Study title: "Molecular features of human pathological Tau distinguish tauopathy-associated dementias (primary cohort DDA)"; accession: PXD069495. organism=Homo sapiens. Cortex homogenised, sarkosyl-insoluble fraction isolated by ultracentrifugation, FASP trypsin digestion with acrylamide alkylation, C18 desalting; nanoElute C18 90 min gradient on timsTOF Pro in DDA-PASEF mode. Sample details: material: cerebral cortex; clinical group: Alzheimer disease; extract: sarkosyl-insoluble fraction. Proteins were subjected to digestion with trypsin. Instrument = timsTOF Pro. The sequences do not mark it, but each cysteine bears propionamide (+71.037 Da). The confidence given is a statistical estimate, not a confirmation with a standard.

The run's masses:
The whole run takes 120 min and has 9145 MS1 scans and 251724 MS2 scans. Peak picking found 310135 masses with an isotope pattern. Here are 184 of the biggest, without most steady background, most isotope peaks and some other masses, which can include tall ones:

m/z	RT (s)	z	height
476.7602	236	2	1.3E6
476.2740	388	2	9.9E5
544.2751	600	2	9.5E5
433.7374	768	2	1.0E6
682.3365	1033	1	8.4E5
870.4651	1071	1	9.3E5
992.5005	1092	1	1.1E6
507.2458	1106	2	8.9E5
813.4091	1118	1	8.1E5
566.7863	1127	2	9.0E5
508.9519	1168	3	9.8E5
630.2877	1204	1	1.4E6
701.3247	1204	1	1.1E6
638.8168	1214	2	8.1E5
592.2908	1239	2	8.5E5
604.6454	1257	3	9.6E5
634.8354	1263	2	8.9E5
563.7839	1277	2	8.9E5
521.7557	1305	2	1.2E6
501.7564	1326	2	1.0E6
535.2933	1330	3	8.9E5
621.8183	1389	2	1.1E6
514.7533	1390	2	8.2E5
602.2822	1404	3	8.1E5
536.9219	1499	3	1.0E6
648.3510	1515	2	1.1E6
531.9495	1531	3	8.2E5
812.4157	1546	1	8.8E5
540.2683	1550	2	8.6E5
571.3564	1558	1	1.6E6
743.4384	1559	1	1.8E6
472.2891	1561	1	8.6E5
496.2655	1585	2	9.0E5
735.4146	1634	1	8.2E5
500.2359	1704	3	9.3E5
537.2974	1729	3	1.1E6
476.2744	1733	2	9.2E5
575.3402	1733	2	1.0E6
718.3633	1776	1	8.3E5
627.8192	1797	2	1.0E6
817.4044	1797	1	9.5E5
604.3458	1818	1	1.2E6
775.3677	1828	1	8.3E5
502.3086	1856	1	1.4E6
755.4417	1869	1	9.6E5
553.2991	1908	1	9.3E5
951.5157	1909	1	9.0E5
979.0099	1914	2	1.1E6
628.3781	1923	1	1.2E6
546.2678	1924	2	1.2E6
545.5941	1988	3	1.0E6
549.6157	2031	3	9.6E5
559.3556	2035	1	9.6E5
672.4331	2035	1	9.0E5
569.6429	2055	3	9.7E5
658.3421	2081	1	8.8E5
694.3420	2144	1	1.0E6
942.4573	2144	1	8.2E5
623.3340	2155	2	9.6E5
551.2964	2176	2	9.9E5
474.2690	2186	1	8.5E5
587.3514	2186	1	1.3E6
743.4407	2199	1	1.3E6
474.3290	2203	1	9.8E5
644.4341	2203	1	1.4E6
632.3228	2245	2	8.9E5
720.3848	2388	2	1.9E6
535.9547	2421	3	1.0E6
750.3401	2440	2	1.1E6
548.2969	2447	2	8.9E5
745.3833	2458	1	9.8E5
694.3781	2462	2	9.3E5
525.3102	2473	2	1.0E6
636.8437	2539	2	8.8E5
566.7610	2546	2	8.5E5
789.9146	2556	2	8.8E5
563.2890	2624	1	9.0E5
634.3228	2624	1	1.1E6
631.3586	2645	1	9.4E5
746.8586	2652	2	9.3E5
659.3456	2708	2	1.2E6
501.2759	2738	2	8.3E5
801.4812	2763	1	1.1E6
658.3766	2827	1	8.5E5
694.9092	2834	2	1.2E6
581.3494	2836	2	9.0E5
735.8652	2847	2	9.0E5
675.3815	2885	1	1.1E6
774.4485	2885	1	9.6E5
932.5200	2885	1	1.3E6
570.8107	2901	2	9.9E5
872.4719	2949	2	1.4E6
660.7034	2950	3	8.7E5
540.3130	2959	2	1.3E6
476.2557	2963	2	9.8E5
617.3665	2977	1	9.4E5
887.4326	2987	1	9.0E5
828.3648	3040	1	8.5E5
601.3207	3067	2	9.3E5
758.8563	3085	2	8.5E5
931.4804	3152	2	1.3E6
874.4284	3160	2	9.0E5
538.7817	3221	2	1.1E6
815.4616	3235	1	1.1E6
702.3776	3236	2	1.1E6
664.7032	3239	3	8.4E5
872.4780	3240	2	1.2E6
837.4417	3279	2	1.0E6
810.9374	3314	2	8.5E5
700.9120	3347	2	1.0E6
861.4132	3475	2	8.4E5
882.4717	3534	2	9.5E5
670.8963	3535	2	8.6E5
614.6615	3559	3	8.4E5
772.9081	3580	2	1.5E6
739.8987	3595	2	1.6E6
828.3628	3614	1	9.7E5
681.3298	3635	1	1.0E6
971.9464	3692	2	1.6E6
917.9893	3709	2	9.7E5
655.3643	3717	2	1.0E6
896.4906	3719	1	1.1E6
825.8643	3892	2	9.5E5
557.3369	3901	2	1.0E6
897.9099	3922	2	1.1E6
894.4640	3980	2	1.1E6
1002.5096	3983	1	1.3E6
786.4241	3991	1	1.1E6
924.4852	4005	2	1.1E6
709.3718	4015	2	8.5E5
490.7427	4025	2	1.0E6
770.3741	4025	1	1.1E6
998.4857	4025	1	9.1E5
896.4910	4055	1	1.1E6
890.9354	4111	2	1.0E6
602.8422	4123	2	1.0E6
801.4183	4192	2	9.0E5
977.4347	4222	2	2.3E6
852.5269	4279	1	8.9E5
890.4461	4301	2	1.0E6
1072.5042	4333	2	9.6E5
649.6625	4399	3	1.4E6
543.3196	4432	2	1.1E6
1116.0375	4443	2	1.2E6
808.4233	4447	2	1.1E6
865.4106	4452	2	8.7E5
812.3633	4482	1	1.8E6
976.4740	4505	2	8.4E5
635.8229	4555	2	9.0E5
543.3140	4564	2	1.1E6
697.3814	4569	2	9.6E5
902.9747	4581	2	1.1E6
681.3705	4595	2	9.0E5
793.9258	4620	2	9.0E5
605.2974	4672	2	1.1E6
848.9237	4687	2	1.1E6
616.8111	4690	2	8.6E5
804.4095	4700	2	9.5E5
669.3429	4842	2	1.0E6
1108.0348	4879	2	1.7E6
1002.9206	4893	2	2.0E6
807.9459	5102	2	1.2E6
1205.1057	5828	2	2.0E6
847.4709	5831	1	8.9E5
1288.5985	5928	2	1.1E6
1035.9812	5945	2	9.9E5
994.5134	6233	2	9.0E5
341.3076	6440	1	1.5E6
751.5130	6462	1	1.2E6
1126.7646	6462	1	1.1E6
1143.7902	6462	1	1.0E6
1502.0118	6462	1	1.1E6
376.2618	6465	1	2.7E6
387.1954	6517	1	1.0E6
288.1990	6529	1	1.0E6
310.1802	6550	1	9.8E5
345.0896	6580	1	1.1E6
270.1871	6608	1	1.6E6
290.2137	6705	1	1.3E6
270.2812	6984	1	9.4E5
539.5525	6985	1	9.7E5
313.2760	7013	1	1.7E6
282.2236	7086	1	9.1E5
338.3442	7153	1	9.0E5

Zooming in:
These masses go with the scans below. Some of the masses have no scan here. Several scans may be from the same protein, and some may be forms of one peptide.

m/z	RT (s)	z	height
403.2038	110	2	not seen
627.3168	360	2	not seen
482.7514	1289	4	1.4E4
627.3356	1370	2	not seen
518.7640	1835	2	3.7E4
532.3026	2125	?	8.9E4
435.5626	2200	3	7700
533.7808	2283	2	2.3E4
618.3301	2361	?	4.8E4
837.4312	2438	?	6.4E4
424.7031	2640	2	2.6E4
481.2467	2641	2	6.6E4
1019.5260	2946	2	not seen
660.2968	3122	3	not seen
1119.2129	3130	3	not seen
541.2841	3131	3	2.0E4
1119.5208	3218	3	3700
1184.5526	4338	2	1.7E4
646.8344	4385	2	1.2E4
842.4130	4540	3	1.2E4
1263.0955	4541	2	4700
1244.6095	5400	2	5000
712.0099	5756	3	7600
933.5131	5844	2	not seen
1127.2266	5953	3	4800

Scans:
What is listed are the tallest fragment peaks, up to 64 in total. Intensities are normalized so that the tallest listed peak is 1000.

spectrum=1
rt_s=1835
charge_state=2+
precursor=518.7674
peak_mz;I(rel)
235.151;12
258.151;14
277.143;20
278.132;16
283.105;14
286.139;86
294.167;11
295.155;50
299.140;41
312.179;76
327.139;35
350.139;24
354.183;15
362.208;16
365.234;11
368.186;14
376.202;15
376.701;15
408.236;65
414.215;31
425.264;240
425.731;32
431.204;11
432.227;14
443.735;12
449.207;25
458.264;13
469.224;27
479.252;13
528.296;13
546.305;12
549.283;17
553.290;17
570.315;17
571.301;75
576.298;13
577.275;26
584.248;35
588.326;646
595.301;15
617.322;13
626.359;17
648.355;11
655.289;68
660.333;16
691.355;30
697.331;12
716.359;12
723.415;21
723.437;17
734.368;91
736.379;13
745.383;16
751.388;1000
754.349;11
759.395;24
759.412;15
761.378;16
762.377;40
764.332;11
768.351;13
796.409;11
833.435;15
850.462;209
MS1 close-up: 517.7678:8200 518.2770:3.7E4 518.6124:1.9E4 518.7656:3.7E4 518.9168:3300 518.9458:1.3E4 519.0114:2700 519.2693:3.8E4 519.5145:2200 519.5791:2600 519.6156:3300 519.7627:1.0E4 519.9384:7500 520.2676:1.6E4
Annotation: 312.179 [y2 +HR], 425.264 [y3 +L], 588.326 [y4 +Y], 751.388 [y5 +Y], 376.202 [y5++], 850.462 [y6 +V], 425.731 [y6++], 286.139 [b3 +DAV], 449.207 [b4 +Y], 294.167 [y2-H2O], 295.155 [y2-NH3], 408.236 [y3-NH3], 570.315 [y4-H2O], 571.301 [y4-NH3], 734.368 [y5-NH3], 833.435 [y6-NH3], 414.215 [internal YLH], 577.275 [internal YYLH]
Candidates:
* DAVYYLHR (high)

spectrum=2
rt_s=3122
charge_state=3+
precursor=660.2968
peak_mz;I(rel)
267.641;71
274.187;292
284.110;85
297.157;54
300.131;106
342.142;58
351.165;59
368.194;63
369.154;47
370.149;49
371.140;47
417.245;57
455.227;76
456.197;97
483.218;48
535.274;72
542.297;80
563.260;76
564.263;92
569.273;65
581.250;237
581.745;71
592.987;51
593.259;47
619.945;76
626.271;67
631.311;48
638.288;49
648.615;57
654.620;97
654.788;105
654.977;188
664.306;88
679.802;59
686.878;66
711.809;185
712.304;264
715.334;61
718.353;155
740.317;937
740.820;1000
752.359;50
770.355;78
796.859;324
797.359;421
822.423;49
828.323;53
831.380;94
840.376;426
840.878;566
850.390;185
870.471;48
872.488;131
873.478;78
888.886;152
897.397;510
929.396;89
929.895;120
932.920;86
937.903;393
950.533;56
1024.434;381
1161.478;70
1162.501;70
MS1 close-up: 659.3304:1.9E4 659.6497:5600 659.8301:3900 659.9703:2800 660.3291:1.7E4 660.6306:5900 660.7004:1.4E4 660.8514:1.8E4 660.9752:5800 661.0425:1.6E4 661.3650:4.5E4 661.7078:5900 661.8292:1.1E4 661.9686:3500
Annotation: 274.187 [y2 +VR], 563.260 [y4 +CD], 664.306 [y5 +T], 850.390 [y6 +W], 1024.434 [y7 +C], 1161.478 [y8 +H], 581.250 [y8++], 654.788 [y9++ +F], 711.809 [y11++ +GG], 740.317 [y12++ +G], 796.859 [y13++ +L], 840.376 [y14++ +S], 897.397 [y15++ +N], 932.920 [y16++ +A], 300.131 [b3 +NAN], 831.380 [y14-H2O++], 888.886 [y15-NH3++], 369.154 [b4-H2O], 483.218 [b5-NH3], 654.620 [precursor-NH3+++], 740.820 [y12++ isotope], 797.359 [y13++ isotope], 840.878 [y14++ isotope]
Candidates:
* NANSLGGGFHCWTCDVR (high)

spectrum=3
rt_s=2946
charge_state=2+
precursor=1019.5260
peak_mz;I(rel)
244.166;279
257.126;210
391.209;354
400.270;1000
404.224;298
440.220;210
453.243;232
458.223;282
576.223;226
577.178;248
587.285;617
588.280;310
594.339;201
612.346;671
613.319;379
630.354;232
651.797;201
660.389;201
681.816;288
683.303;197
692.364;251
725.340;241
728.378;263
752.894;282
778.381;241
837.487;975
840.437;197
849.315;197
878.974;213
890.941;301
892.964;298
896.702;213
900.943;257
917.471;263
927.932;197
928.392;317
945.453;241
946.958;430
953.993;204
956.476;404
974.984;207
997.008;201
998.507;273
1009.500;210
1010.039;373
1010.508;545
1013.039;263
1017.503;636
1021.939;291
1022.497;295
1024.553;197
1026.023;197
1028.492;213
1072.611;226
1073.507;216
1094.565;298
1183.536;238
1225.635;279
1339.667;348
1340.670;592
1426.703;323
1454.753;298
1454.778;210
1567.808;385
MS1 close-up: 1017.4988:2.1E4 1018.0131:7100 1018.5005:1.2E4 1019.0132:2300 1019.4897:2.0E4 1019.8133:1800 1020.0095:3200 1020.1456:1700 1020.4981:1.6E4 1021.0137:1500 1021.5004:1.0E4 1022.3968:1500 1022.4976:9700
Annotation: 244.166 [y2 +PK], 400.270 [y3 +R], 612.346 [y5 +PD], 837.487 [y7 +PK], 1225.635 [y11], 613.319 [y11++], 1339.667 [y12 +N], 1567.808 [y14 +DI], 257.126 [b3 +AGQ], 1426.703 [b14], 594.339 [y5-H2O], 974.984 [y18-H2O++], 453.243 [b5-H2O], 1183.536 [b12-H2O], 1010.508 [precursor-H2O++], 458.223 [internal QTLD]
Candidates:
* AGQTLDINMAGEPKPDRPK (fairly high)

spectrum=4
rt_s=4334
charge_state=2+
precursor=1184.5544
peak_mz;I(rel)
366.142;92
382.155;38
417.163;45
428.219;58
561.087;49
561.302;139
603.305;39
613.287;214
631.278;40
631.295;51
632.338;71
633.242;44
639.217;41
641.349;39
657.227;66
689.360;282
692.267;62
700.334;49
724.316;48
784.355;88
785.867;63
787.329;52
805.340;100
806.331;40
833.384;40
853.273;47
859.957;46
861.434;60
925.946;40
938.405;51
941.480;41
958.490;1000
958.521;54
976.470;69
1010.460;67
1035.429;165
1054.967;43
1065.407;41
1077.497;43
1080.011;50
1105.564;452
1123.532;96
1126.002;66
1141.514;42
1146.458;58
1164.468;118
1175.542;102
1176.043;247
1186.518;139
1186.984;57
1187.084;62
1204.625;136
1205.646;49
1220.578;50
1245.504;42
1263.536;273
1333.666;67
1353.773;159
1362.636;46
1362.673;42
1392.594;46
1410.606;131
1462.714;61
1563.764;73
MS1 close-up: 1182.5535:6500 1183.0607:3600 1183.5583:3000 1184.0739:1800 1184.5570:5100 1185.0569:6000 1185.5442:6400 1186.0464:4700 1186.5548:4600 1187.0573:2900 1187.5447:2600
Annotation: 561.302 [y5], 632.338 [y6 +A], 689.360 [y7 +G], 861.434 [y9 +TA], 958.490 [y10 +P], 1105.564 [y11 +F], 1204.625 [y12 +V], 1333.666 [y13 +E], 1462.714 [y14 +E], 1563.764 [y15 +T], 925.946 [y17++ +LC], 976.470 [y18++ +T], 1077.497 [y20++ +SD], 417.163 [b4], 631.295 [b6 +TL], 805.340 [b7 +C], 1035.429 [b9 +TE], 1164.468 [b10 +E], 1263.536 [b11 +V], 1410.606 [b12 +F], 941.480 [y10-NH3], 1126.002 [y21-H2O++], 613.287 [b6-H2O], 787.329 [b7-H2O], 1146.458 [b10-H2O], 1392.594 [b12-H2O], 1175.542 [precursor-H2O++], 1176.043 [precursor-NH3++]
Candidates:
* VDSDTLCTEEVFPTAGAGTDLR (high)

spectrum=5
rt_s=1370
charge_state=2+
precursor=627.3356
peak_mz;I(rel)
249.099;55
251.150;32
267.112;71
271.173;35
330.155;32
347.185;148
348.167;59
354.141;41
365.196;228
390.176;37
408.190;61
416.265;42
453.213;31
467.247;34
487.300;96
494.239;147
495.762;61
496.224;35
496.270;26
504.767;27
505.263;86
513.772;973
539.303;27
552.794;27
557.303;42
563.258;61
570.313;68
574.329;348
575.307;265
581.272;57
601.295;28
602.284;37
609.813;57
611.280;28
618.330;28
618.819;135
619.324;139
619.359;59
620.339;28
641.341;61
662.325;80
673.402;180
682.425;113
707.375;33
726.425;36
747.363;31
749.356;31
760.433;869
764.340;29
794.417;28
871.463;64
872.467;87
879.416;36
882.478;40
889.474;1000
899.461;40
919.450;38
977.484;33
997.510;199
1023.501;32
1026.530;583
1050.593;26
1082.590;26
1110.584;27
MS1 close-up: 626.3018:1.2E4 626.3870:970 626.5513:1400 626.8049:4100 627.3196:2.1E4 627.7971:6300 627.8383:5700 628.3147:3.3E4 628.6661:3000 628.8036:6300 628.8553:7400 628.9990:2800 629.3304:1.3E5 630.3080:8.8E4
Annotation: 416.265 [y3 +QIR], 487.300 [y4 +A], 574.329 [y5 +S], 673.402 [y6 +V], 760.433 [y7 +S], 889.474 [y8 +E], 1026.530 [y9 +H], 513.772 [y9++], 570.313 [y10++ +I], 365.196 [b3 +NIH], 494.239 [b4 +E], 581.272 [b5 +S], 271.173 [y2-NH3], 557.303 [y5-NH3], 871.463 [y8-H2O], 504.767 [y9-H2O++], 505.263 [y9-NH3++], 347.185 [b3-H2O], 348.167 [b3-NH3], 563.258 [b5-H2O], 662.325 [b6-H2O], 749.356 [b7-H2O], 618.330 [precursor-H2O++], 618.819 [precursor-NH3++], 249.099 [internal HE-H2O], 251.150 [internal IH], 267.112 [internal HE], 354.141 [internal HES], 453.213 [internal HESV], 619.324 [precursor-NH3++ isotope]
Candidates:
* NIHESVSAQIR (high)

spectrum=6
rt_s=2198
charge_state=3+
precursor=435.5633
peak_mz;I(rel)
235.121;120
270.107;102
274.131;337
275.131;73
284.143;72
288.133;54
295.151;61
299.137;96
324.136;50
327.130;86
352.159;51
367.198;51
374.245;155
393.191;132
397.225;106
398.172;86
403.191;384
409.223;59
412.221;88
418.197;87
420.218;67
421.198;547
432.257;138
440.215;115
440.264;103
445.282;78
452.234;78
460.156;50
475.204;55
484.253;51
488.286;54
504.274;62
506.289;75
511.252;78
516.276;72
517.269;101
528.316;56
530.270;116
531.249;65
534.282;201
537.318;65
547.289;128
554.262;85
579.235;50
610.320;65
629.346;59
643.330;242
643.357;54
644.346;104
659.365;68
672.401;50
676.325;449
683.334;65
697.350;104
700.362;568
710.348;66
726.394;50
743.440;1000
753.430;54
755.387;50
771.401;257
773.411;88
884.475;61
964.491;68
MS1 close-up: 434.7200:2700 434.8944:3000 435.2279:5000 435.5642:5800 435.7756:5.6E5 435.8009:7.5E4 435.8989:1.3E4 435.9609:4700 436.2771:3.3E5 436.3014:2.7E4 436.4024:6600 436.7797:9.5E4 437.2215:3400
Annotation: 374.245 [y3 +LNK], 445.282 [y4 +A], 528.316 [y5 +T(-h2o)], 643.330 [y6 +D], 700.362 [y7 +G], 771.401 [y8 +A], 884.475 [y9 +I], 235.121 [b2 +HP], 421.198 [b3 +W], 534.282 [b4 +I], 683.334 [y7-NH3], 403.191 [b3-H2O], 516.276 [b4-H2O], 506.289 [a4], 270.107 [internal DT(-h2o)A], 327.130 [internal AGDT(-h2o)], 397.225 [internal PWI]
Candidates:
* HPWIAGDT(-h2o)ALNK (medium)
* HPWIAGD(-h2o)TALNK (very low)

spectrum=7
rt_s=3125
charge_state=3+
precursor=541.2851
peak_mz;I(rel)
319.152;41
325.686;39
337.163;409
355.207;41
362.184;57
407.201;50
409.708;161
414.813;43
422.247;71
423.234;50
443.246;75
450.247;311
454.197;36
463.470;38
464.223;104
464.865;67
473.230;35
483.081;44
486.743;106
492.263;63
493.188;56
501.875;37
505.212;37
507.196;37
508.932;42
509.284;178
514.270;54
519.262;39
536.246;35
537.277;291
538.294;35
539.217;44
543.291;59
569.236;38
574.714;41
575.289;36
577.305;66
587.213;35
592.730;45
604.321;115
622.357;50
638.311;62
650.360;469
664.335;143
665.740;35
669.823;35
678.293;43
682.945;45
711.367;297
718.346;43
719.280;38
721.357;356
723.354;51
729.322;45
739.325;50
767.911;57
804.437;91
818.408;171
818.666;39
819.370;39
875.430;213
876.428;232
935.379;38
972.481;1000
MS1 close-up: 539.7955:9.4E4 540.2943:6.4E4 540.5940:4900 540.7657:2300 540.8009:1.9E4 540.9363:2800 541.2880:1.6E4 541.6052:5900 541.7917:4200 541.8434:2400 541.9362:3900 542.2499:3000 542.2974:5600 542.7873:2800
Annotation: 464.223 [y4], 577.305 [y5 +I], 664.335 [y6 +S], 721.357 [y7 +G], 818.408 [y8 +P], 409.708 [y8++], 875.430 [y9 +G], 972.481 [y10 +P], 486.743 [y10++], 543.291 [y11++ +I], 711.367 [y14++ +AQH], 767.911 [y15++ +L], 537.277 [b5], 650.360 [b6 +I], 325.686 [b6++], 804.437 [b8 +PG], 519.262 [b5-H2O], 514.270 [b11-H2O++], 509.284 [a5], 337.163 [internal AQH], 450.247 [internal LAQH], 876.428 [y9 isotope]
Candidates:
* SLAQHIPGPGSIEGMK (high)

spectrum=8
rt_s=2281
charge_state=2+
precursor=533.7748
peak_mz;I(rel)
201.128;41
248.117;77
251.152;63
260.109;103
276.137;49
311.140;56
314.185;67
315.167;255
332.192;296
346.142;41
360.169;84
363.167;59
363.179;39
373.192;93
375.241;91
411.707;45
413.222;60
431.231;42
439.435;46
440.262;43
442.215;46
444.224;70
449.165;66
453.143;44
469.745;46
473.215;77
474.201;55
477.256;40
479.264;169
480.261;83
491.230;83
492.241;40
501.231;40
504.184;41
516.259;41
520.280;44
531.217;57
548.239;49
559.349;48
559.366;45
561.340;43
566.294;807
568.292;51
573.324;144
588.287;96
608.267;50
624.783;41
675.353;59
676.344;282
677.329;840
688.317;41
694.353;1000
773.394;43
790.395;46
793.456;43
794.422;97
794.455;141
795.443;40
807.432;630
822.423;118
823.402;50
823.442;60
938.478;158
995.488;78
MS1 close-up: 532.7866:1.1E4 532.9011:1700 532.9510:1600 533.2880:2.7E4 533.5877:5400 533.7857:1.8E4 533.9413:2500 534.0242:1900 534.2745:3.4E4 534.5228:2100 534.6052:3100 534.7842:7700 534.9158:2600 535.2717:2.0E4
Annotation: 332.192 [y3 +QGK], 479.264 [y4 +F], 566.294 [y5 +S], 694.353 [y6 +Q], 807.432 [y7 +L], 938.478 [y8 +M], 469.745 [y8++], 995.488 [y9 +G], 260.109 [b3 +AGM], 373.192 [b4 +L], 588.287 [b6 +QS], 314.185 [y3-H2O], 315.167 [y3-NH3], 676.344 [y6-H2O], 677.329 [y6-NH3], 790.395 [y7-NH3], 276.137 [internal FQ], 363.167 [internal QSF]
Candidates:
* AGMLQSFQGK (high)

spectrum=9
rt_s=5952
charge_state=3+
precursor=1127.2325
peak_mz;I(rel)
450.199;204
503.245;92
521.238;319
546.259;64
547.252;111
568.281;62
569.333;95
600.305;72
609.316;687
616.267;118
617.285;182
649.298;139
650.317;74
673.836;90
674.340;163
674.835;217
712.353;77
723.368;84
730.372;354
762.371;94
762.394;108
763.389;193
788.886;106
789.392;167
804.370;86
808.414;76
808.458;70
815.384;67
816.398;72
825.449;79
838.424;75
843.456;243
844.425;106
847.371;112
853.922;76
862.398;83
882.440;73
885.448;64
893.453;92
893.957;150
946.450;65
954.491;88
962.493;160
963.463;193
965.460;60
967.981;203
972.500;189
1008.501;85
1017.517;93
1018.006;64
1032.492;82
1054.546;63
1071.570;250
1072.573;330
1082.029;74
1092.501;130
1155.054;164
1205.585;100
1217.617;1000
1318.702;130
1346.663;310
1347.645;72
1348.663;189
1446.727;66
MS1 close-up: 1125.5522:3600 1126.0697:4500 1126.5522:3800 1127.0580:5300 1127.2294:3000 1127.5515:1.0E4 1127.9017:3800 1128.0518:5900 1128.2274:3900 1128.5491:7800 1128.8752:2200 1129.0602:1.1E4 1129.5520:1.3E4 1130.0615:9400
Annotation: 450.199 [y3 +CEK], 521.238 [y4 +A], 649.298 [y5 +Q], 762.371 [y6 +L], 962.493 [y8 +TV], 1217.617 [y11 +PGT], 609.316 [y11++], 1346.663 [y12 +E], 673.836 [y12++], 723.368 [y13++ +V], 788.886 [y14++ +M], 838.424 [y15++ +V], 1155.054 [y21++], 503.245 [b6], 617.285 [b7 +N], 730.372 [b8 +L], 843.456 [b9 +I], 972.500 [b10 +E], 1071.570 [b11 +V], 844.425 [y7-NH3], 600.305 [y11-H2O++], 965.460 [y18-H2O++], 712.353 [b8-H2O], 825.449 [b9-H2O], 954.491 [b10-H2O], 1054.546 [b11-NH3], 789.392 [y14++ isotope], 1072.573 [b11 isotope]
Candidates:
* TATAASNLIEVFVDGQSVMVEPGTTVLQACEK (high)

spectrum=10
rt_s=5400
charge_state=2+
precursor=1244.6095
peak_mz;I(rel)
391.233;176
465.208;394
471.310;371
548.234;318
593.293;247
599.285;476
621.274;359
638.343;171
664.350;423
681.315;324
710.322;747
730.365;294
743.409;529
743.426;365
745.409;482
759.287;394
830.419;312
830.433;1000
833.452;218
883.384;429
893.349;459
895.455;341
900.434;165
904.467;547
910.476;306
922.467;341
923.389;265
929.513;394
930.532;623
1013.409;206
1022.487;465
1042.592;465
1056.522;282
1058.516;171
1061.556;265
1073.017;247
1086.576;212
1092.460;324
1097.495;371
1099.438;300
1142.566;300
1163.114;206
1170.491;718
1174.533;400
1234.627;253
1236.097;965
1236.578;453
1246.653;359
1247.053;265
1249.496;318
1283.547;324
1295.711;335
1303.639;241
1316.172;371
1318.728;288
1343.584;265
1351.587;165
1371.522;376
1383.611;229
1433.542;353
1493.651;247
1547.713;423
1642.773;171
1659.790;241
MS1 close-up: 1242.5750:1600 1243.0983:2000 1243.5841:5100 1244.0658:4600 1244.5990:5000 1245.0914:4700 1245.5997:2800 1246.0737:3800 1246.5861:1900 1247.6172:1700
Annotation: 743.409 [y6], 830.433 [y7 +S], 929.513 [y8 +V], 1042.592 [y9 +L], 1318.728 [y11 +LY], 1099.438 [b9], 1170.491 [b10 +A], 1236.097 [precursor-NH3++]
Candidates:
* TFCFTNEGQALYLVSPTEIQR (fairly high)

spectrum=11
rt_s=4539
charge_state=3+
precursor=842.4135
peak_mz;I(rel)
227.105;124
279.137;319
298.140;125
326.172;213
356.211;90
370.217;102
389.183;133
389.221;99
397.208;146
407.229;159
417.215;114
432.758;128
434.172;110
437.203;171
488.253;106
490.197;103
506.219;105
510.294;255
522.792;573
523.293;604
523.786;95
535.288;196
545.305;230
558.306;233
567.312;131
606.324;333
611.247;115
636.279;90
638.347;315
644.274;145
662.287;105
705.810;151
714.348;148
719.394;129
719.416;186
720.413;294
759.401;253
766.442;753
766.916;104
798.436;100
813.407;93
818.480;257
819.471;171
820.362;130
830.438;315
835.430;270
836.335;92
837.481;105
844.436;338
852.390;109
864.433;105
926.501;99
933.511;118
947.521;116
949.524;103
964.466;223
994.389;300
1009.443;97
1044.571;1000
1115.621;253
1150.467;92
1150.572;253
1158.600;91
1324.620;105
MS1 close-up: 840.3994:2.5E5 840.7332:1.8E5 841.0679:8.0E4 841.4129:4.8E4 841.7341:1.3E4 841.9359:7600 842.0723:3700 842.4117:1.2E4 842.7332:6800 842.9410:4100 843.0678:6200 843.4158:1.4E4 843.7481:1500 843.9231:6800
Annotation: 279.137 [y2 +PY], 407.229 [y3 +K], 535.288 [y4 +Q], 606.324 [y5 +A], 719.416 [y6 +L], 818.480 [y7 +V], 947.521 [y8 +E], 1044.571 [y9 +P], 522.792 [y9++], 1115.621 [y10 +A], 558.306 [y10++], 490.197 [b5], 662.287 [b7 +TA], 836.335 [b8 +C], 994.389 [b10 +GT], 389.221 [y3-H2O], 644.274 [b7-H2O], 298.140 [internal APE], 326.172 [internal PEV], 397.208 [internal VAPE], 417.215 [internal PGYV], 434.172 [internal STAC], 488.253 [internal PGYVA], 510.294 [internal PEVLA], 638.347 [internal PEVLAQ], 523.293 [y9++ isotope]
Candidates:
* GDVMSTACGTPGYVAPEVLAQKPY (high)

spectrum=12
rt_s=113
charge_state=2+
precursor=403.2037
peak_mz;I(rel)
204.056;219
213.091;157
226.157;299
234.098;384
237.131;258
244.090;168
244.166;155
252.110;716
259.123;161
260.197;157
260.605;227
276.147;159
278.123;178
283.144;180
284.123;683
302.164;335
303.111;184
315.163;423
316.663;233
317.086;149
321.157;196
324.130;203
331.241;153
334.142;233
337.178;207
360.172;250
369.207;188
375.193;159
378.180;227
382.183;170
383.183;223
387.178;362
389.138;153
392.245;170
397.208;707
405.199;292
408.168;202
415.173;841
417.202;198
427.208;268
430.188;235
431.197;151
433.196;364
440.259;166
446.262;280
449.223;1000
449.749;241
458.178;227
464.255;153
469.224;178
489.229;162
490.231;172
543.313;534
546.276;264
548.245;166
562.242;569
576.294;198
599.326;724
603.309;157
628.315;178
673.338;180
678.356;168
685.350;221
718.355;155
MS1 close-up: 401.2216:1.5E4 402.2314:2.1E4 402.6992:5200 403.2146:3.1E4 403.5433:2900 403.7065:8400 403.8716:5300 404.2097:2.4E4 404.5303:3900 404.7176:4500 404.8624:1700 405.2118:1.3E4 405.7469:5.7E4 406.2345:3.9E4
Annotation: 244.166 [y2 +PK], 252.110 [b3 +GGH], 415.173 [b4 +Y], 562.242 [b5 +F], 226.157 [y2-H2O], 234.098 [b3-H2O], 387.178 [a4]
Candidates:
* GGHYFPK (medium)

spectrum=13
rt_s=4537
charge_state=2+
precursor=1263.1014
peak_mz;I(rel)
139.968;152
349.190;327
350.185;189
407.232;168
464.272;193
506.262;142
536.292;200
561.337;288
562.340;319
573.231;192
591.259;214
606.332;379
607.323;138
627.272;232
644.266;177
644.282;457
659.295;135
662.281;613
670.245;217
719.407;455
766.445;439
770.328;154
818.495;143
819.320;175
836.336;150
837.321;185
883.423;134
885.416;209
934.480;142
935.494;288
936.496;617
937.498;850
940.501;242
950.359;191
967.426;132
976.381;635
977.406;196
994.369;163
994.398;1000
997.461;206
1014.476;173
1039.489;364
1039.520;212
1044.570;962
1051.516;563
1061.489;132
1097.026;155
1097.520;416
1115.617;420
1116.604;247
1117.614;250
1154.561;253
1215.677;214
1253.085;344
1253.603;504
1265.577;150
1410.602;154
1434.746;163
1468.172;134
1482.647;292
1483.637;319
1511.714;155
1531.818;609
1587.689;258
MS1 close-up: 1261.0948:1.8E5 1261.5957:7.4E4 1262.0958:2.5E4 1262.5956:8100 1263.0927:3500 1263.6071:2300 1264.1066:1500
Same neutral mass as scan 11, in a different charge state and at about the same time. Shared peaks include that scan's b7, b8, b10, y3, y5, y6, y9 and y10.
Annotation: 407.232 [y3 +KPY], 606.332 [y5 +AQ], 719.407 [y6 +L], 1044.570 [y9 +PEV], 1115.617 [y10 +A], 1434.746 [y13 +GYV], 1531.818 [y14 +P], 662.281 [b7], 836.336 [b8 +C], 994.398 [b10 +GT], 1410.602 [b14], 573.231 [b6-H2O], 644.266 [b7-H2O], 976.381 [b10-H2O]
Candidates:
* GDVMSTACGTPGYVAPEVLAQKPY (fairly high)

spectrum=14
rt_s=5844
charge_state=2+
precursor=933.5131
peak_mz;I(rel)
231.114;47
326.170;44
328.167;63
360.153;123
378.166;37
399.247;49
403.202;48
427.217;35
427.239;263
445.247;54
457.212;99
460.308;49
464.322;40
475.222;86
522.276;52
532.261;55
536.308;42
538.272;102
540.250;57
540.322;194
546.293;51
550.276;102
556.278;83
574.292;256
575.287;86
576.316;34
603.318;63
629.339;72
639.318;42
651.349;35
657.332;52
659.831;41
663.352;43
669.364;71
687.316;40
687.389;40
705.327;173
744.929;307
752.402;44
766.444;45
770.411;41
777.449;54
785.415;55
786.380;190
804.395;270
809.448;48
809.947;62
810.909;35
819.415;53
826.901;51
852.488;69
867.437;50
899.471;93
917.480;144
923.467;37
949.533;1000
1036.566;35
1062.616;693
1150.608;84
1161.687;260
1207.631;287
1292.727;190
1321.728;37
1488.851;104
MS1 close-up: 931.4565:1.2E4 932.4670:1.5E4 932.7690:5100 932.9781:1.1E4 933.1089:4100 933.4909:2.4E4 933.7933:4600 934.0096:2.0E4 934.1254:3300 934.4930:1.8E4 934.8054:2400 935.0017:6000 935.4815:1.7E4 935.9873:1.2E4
Annotation: 460.308 [y4], 852.488 [y8], 949.533 [y9 +P], 1062.616 [y10 +L], 1161.687 [y11 +V], 1292.727 [y12 +M], 1488.851 [y14 +PV], 744.929 [y14++], 809.448 [y15++ +E], 378.166 [b3 +FTE], 475.222 [b4 +P], 574.292 [b5 +V], 705.327 [b6 +M], 804.395 [b7 +V], 917.480 [b8 +L], 687.389 [y13-H2O++], 231.114 [b2-H2O], 360.153 [b3-H2O], 457.212 [b4-H2O], 556.278 [b5-H2O], 687.316 [b6-H2O], 786.380 [b7-H2O], 899.471 [b8-H2O], 546.293 [a5], 326.170 [internal EPV], 328.167 [internal PVM], 427.217 [internal TEPV], 427.239 [internal PVMV], 540.322 [internal PVMVL], 603.318 [internal PSGTFL], 809.947 [y15++ isotope]
Candidates:
* FTEPVMVLPSGTFLSLK (high)

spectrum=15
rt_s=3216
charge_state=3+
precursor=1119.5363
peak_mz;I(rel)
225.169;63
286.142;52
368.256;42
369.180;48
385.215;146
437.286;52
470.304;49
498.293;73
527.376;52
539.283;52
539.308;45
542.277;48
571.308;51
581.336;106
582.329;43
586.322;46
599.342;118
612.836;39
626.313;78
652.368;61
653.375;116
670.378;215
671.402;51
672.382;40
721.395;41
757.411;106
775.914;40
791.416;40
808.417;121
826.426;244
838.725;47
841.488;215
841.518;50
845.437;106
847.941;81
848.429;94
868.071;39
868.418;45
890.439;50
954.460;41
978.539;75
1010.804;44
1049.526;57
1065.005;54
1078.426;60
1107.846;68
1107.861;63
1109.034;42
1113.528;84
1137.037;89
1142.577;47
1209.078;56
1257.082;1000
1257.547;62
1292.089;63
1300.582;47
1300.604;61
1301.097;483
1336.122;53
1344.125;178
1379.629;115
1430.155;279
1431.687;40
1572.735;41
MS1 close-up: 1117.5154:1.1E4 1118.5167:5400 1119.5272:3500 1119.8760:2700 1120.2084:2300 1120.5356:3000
Annotation: 841.488 [y9], 978.539 [y10 +H], 539.308 [y11++ +V], 775.914 [y18++], 847.941 [y20++ +SG], 1257.082 [y30++], 1300.604 [y31++ +S], 1344.125 [y32++ +S], 1379.629 [y33++ +A], 1430.155 [y34++ +T], 1572.735 [y37++ +DGL], 385.215 [b4], 498.293 [b5 +L], 599.342 [b6 +T], 670.378 [b7 +A], 757.411 [b8 +S], 1142.577 [b13], 1292.089 [y31-NH3++], 581.336 [b6-H2O], 652.368 [b7-H2O], 826.426 [b9-H2O], 1113.528 [precursor-H2O+++], 286.142 [internal LDG]
Candidates:
* VLDGLTASSPGSGSSSGSN(deam)SGGGAGSGSVHPAGTAGVLR (medium)

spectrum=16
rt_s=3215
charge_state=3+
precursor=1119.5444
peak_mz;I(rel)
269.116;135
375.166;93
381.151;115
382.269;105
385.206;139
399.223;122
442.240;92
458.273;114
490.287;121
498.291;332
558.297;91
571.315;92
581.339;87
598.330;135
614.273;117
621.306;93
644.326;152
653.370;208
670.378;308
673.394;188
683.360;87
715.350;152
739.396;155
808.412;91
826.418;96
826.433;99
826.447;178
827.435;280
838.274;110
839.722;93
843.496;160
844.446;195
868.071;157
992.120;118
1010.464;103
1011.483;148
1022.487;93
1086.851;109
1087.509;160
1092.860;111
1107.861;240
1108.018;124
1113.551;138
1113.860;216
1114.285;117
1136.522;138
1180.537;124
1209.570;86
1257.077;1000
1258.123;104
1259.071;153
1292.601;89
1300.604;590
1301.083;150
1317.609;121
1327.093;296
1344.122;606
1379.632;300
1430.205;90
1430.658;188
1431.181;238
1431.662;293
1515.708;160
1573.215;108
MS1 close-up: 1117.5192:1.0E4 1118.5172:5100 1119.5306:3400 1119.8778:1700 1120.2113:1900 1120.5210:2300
Annotation: 673.394 [y7], 683.360 [y15++], 1108.018 [y26++], 1136.522 [y27++ +G], 1257.077 [y30++ +PGS], 1300.604 [y31++ +S], 1344.122 [y32++ +S], 1379.632 [y33++ +A], 385.206 [b4], 498.291 [b5 +L], 670.378 [b7 +TA], 844.446 [b9 +SS], 581.339 [b6-H2O], 739.396 [b8-H2O], 826.433 [b9-H2O], 1113.551 [precursor-H2O+++], 1113.860 [precursor-NH3+++], 399.223 [internal LDGL]
Candidates:
* VLDGLTASSPGSGSSSGSN(deam)SGGGAGSGSVHPAGTAGVLR (medium)

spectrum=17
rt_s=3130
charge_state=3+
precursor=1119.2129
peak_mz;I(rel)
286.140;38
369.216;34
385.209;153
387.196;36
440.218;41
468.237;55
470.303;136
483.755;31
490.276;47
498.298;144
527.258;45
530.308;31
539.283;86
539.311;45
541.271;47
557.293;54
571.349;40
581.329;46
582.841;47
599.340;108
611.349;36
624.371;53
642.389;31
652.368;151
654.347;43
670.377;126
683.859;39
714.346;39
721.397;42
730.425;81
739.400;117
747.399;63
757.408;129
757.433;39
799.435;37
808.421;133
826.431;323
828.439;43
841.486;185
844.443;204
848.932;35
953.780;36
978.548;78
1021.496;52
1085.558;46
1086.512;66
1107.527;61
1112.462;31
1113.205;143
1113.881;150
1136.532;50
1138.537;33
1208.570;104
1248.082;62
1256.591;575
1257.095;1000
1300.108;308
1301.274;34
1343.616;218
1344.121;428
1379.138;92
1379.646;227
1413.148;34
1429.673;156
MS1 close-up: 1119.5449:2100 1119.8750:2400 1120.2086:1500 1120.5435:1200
Annotation: 841.486 [y9], 978.548 [y10 +H], 539.311 [y11++ +V], 747.399 [y17++], 1107.527 [y26++], 1256.591 [y30++], 1300.108 [y31++ +S], 1343.616 [y32++ +S], 1379.138 [y33++ +A], 1429.673 [y34++ +T], 385.209 [b4], 498.298 [b5 +L], 599.340 [b6 +T], 670.377 [b7 +A], 757.408 [b8 +S], 844.443 [b9 +S], 1085.558 [b12 +PGS], 530.308 [y11-H2O++], 1248.082 [y30-NH3++], 581.329 [b6-H2O], 652.368 [b7-H2O], 739.400 [b8-H2O], 826.431 [b9-H2O], 1113.205 [precursor-H2O+++], 286.140 [internal LDG], 1257.095 [y30++ isotope], 1344.121 [y32++ isotope], 1379.646 [y33++ isotope]
Candidates:
* VLDGLTASSPGSGSSSGSNSGGGAGSGSVHPAGTAGVLR (fairly high)

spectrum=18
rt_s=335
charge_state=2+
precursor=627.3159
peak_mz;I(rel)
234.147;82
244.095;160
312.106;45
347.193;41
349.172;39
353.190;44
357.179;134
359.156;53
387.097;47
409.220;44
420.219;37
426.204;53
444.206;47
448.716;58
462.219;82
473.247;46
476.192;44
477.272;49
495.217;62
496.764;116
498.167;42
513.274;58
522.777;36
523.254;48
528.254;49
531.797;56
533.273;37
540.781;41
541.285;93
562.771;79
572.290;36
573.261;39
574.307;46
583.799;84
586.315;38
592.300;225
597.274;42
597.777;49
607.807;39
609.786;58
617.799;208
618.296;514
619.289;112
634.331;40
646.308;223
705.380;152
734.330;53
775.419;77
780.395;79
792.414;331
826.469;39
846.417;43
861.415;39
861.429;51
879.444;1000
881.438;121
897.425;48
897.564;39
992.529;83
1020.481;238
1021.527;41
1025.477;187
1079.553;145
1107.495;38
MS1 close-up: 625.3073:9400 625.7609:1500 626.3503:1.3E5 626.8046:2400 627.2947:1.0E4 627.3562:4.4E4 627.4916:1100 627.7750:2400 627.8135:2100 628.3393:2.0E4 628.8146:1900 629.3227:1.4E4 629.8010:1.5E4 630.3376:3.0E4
Annotation: 234.147 [y2 +SK], 349.172 [y3 +D], 477.272 [y4 +K], 592.300 [y5 +D], 705.380 [y6 +I], 353.190 [y6++], 792.414 [y7 +S], 879.444 [y8 +S], 992.529 [y9 +I], 496.764 [y9++], 1079.553 [y10 +S], 583.799 [y11++ +S], 462.219 [b5], 1020.481 [b10], 1107.495 [b11 +S], 861.429 [y8-H2O], 244.095 [b3-H2O], 357.179 [b4-H2O], 444.206 [b5-H2O], 359.156 [internal DKD]
Candidates:
* SSSISSIDKDSK (high)

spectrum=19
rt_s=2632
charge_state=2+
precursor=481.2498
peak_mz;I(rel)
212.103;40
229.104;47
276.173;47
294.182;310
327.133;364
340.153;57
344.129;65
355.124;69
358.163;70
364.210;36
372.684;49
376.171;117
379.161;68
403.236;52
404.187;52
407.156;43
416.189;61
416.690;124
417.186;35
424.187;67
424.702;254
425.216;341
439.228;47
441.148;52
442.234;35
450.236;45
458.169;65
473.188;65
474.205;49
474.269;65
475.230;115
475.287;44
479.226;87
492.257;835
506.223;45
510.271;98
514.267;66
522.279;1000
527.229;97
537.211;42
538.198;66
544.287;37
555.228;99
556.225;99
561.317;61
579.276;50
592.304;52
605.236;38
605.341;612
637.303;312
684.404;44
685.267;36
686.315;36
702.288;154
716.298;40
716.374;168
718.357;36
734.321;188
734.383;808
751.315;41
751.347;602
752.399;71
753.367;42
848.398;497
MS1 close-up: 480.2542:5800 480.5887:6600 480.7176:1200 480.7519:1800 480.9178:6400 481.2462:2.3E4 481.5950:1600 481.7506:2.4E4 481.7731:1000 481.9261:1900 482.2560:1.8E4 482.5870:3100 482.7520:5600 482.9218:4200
Annotation: 294.182 [y2 +FK], 522.279 [y4 +PM], 637.303 [y5 +D], 751.347 [y6 +N], 376.171 [y6++], 848.398 [y7 +P], 424.702 [y7++], 276.173 [y2-H2O], 734.321 [y6-NH3], 416.189 [y7-NH3++], 327.133 [internal PND], 344.129 [internal DPM], 424.187 [internal PNDP], 458.169 [internal NDPM], 555.228 [internal PNDPM], 702.288 [internal PNDPMF]
Candidates:
* LPNDPMFK (high)

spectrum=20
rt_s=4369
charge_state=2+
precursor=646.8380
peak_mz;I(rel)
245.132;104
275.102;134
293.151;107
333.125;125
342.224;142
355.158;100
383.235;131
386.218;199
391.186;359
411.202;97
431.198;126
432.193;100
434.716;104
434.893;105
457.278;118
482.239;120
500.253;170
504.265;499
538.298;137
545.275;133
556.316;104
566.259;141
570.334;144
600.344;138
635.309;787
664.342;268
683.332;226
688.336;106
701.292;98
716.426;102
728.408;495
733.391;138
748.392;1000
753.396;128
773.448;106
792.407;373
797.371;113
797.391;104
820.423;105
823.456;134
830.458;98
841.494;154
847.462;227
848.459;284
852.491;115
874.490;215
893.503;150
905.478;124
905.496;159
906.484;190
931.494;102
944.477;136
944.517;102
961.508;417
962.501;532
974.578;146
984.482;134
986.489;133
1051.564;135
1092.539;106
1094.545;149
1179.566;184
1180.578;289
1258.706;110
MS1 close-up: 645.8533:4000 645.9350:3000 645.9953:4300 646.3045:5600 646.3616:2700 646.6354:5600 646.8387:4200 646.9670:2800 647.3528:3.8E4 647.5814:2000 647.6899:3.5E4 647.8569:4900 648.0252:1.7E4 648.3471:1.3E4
Annotation: 391.186 [y3 +DEK], 504.265 [y4 +L], 635.309 [y5 +M], 748.392 [y6 +L], 847.462 [y7 +V], 961.508 [y8 +N], 1092.539 [y9 +M], 1179.566 [y10 +S], 545.275 [b5], 944.477 [y8-NH3], 333.125 [internal SMN], 432.193 [internal SMNV]
Candidates:
* LSMNVLMLDEK (high)

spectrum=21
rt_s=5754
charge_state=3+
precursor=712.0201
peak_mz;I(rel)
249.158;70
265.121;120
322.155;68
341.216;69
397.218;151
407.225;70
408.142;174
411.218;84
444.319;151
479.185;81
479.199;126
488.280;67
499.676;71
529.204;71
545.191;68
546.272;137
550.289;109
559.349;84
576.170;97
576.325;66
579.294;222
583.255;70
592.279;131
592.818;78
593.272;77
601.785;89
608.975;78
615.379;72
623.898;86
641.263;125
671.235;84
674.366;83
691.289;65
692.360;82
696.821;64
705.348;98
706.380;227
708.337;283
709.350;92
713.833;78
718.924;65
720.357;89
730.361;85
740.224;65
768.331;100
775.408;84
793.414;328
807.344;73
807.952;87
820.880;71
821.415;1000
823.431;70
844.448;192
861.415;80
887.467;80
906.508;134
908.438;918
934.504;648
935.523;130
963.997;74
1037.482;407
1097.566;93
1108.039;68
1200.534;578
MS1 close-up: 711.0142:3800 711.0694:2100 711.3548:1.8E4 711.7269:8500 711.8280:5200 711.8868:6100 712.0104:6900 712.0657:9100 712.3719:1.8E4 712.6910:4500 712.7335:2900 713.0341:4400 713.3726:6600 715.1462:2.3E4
Annotation: 444.319 [y4], 559.349 [y5 +D], 706.380 [y6 +M(ox)], 793.414 [y7 +S], 908.438 [y8 +D], 1037.482 [y9 +E], 1200.534 [y10 +Y], 579.294 [b4], 708.337 [b5 +E], 821.415 [b6 +L], 411.218 [b6++], 934.504 [b7 +I], 1097.566 [b8 +Y], 775.408 [y7-H2O], 844.448 [y8-CH4SO], 705.348 [y12-NH3++], 906.508 [a7], 408.142 [internal YED], 592.279 [internal YWEL]
Candidates:
* TKYWELIYEDSM(ox)DLIAK (high)

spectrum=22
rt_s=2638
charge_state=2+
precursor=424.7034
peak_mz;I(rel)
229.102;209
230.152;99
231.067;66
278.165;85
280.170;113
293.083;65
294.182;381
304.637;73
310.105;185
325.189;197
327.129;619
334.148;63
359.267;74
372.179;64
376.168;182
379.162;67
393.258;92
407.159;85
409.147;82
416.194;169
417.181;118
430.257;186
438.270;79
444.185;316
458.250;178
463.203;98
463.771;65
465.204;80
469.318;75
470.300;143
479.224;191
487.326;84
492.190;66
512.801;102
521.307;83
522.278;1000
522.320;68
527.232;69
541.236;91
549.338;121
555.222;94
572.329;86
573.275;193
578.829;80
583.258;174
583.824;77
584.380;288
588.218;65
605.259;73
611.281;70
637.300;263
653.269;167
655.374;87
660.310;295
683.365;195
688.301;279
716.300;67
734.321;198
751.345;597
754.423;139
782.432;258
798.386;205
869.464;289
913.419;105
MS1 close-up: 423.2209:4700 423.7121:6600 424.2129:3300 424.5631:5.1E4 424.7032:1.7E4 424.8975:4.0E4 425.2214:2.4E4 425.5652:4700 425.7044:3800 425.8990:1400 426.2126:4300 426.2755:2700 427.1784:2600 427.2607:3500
Against scan 19, the neutral mass is about 113.09 Da lighter. The two peak together, so the shorter may have broken off the longer in the ion source. Shared peaks include that scan's y2, y4, y5 and y6.
Annotation: 294.182 [y2 +FK], 522.278 [y4 +PM], 637.300 [y5 +D], 751.345 [y6 +N], 327.129 [b3 +PND], 555.222 [b5 +PM], 734.321 [y6-NH3], 310.105 [b3-NH3], 407.159 [b4-NH3], 527.232 [a5], 416.194 [precursor-NH3++], 376.168 [internal PMF]
Candidates:
* PNDPMFK (fairly high)

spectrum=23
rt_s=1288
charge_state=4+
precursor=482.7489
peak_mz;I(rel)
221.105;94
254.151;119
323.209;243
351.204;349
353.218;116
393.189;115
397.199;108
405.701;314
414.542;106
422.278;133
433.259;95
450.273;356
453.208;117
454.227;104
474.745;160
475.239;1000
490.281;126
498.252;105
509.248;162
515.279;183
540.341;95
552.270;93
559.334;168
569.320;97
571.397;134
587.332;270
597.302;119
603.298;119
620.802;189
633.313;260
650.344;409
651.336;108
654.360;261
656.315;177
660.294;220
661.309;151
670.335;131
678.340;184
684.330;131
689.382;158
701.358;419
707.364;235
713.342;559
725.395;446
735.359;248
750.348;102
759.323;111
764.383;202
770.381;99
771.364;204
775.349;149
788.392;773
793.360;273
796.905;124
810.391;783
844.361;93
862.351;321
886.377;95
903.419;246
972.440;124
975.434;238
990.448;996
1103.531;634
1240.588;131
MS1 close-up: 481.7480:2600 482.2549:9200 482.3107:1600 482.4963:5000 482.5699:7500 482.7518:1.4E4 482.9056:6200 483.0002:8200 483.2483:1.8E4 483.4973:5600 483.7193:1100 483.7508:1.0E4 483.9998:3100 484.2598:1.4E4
Annotation: 701.358 [y6], 788.392 [y7 +S], 903.419 [y8 +D], 990.448 [y9 +S], 1103.531 [y10 +L], 552.270 [y10++], 1240.588 [y11 +H], 620.802 [y11++], 670.335 [y12++ +V], 796.905 [y15++ +GPV], 393.189 [b4], 684.330 [y6-NH3], 770.381 [y7-H2O], 771.364 [y7-NH3], 972.440 [y9-H2O], 221.105 [b2-H2O], 254.151 [internal GPV], 351.204 [internal PGPV], 353.218 [internal GPVV], 433.259 [internal PVVH], 450.273 [internal PGPVV], 453.208 [internal HLSD], 587.332 [internal PGPVVH]
Candidates:
* THPGPVVHLSDSPRDEGK (high)

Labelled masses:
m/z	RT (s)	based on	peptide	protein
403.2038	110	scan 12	GGHYFPK (uncertain)	GATM, if the peptide is right
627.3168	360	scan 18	SSSISSIDKDSK	STXBP5L
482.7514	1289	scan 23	THPGPVVHLSDSPRDEGK	STXBP5L
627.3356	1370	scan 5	NIHESVSAQIR	CAMK1D
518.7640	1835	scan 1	DAVYYLHR	CAMK1D
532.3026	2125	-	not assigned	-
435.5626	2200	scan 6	HPWIAGDT(-h2o)ALNK (site uncertain)	CAMK1D
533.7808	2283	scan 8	AGMLQSFQGK	NDUFS1
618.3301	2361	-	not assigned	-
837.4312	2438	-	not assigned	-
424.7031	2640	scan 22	PNDPMFK	CS
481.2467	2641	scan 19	LPNDPMFK	CS
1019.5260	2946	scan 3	AGQTLDINMAGEPKPDRPK	RALY
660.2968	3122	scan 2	NANSLGGGFHCWTCDVR	GATM
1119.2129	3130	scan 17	VLDGLTASSPGSGSSSGSNSGGGAGSGSVHPAGTAGVLR	STXBP5L
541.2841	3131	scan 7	SLAQHIPGPGSIEGMK	STXBP5L
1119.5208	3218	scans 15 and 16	VLDGLTASSPGSGSSSGSN(deam)SGGGAGSGSVHPAGTAGVLR (uncertain)	STXBP5L, if the peptide is right
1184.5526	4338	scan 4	VDSDTLCTEEVFPTAGAGTDLR	NDUFS1
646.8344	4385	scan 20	LSMNVLMLDEK	GATM
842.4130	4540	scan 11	GDVMSTACGTPGYVAPEVLAQKPY	CAMK1D
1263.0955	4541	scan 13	GDVMSTACGTPGYVAPEVLAQKPY	CAMK1D
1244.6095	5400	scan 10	TFCFTNEGQALYLVSPTEIQR	STXBP5L
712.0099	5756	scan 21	TKYWELIYEDSM(ox)DLIAK	CS
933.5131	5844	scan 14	FTEPVMVLPSGTFLSLK	STXBP5L
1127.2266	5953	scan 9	TATAASNLIEVFVDGQSVMVEPGTTVLQACEK	NDUFS1

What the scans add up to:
- Scans 1, 5, 6, 11 and 13: 4 peptides of Calcium/calmodulin-dependent protein kinase type 1D (CAMK1D, Q8IU85). These scans cover residues 130-137, 175-198 and 276-298 of its 385 residues.
- Scans 2 and 20: 2 peptides of Glycine amidinotransferase, mitochondrial (GATM, P50440). These scans cover residues 358-368 and 397-413 of its 423 residues. Scan 12 may belong here too.
- Scans 4, 8 and 9: 3 peptides of NADH-ubiquinone oxidoreductase 75 kDa subunit, mitochondrial (NDUFS1, P28331). These scans cover residues 24-55, 327-336 and 361-382 of its 727 residues.
- Scans 7, 10, 14, 17, 18 and 23: 6 peptides of Syntaxin-binding protein 5-like (STXBP5L, Q9Y2K9). These scans cover residues 9-47, 206-223, 818-829, 877-893, 1030-1050 and 1111-1126 of its 1186 residues. Scans 15 and 16 may belong here too.
- Scans 19, 21 and 22: 3 peptides of Citrate synthase, mitochondrial (CS, O75390). These scans cover residues 192-208 and 368-375 of its 466 residues.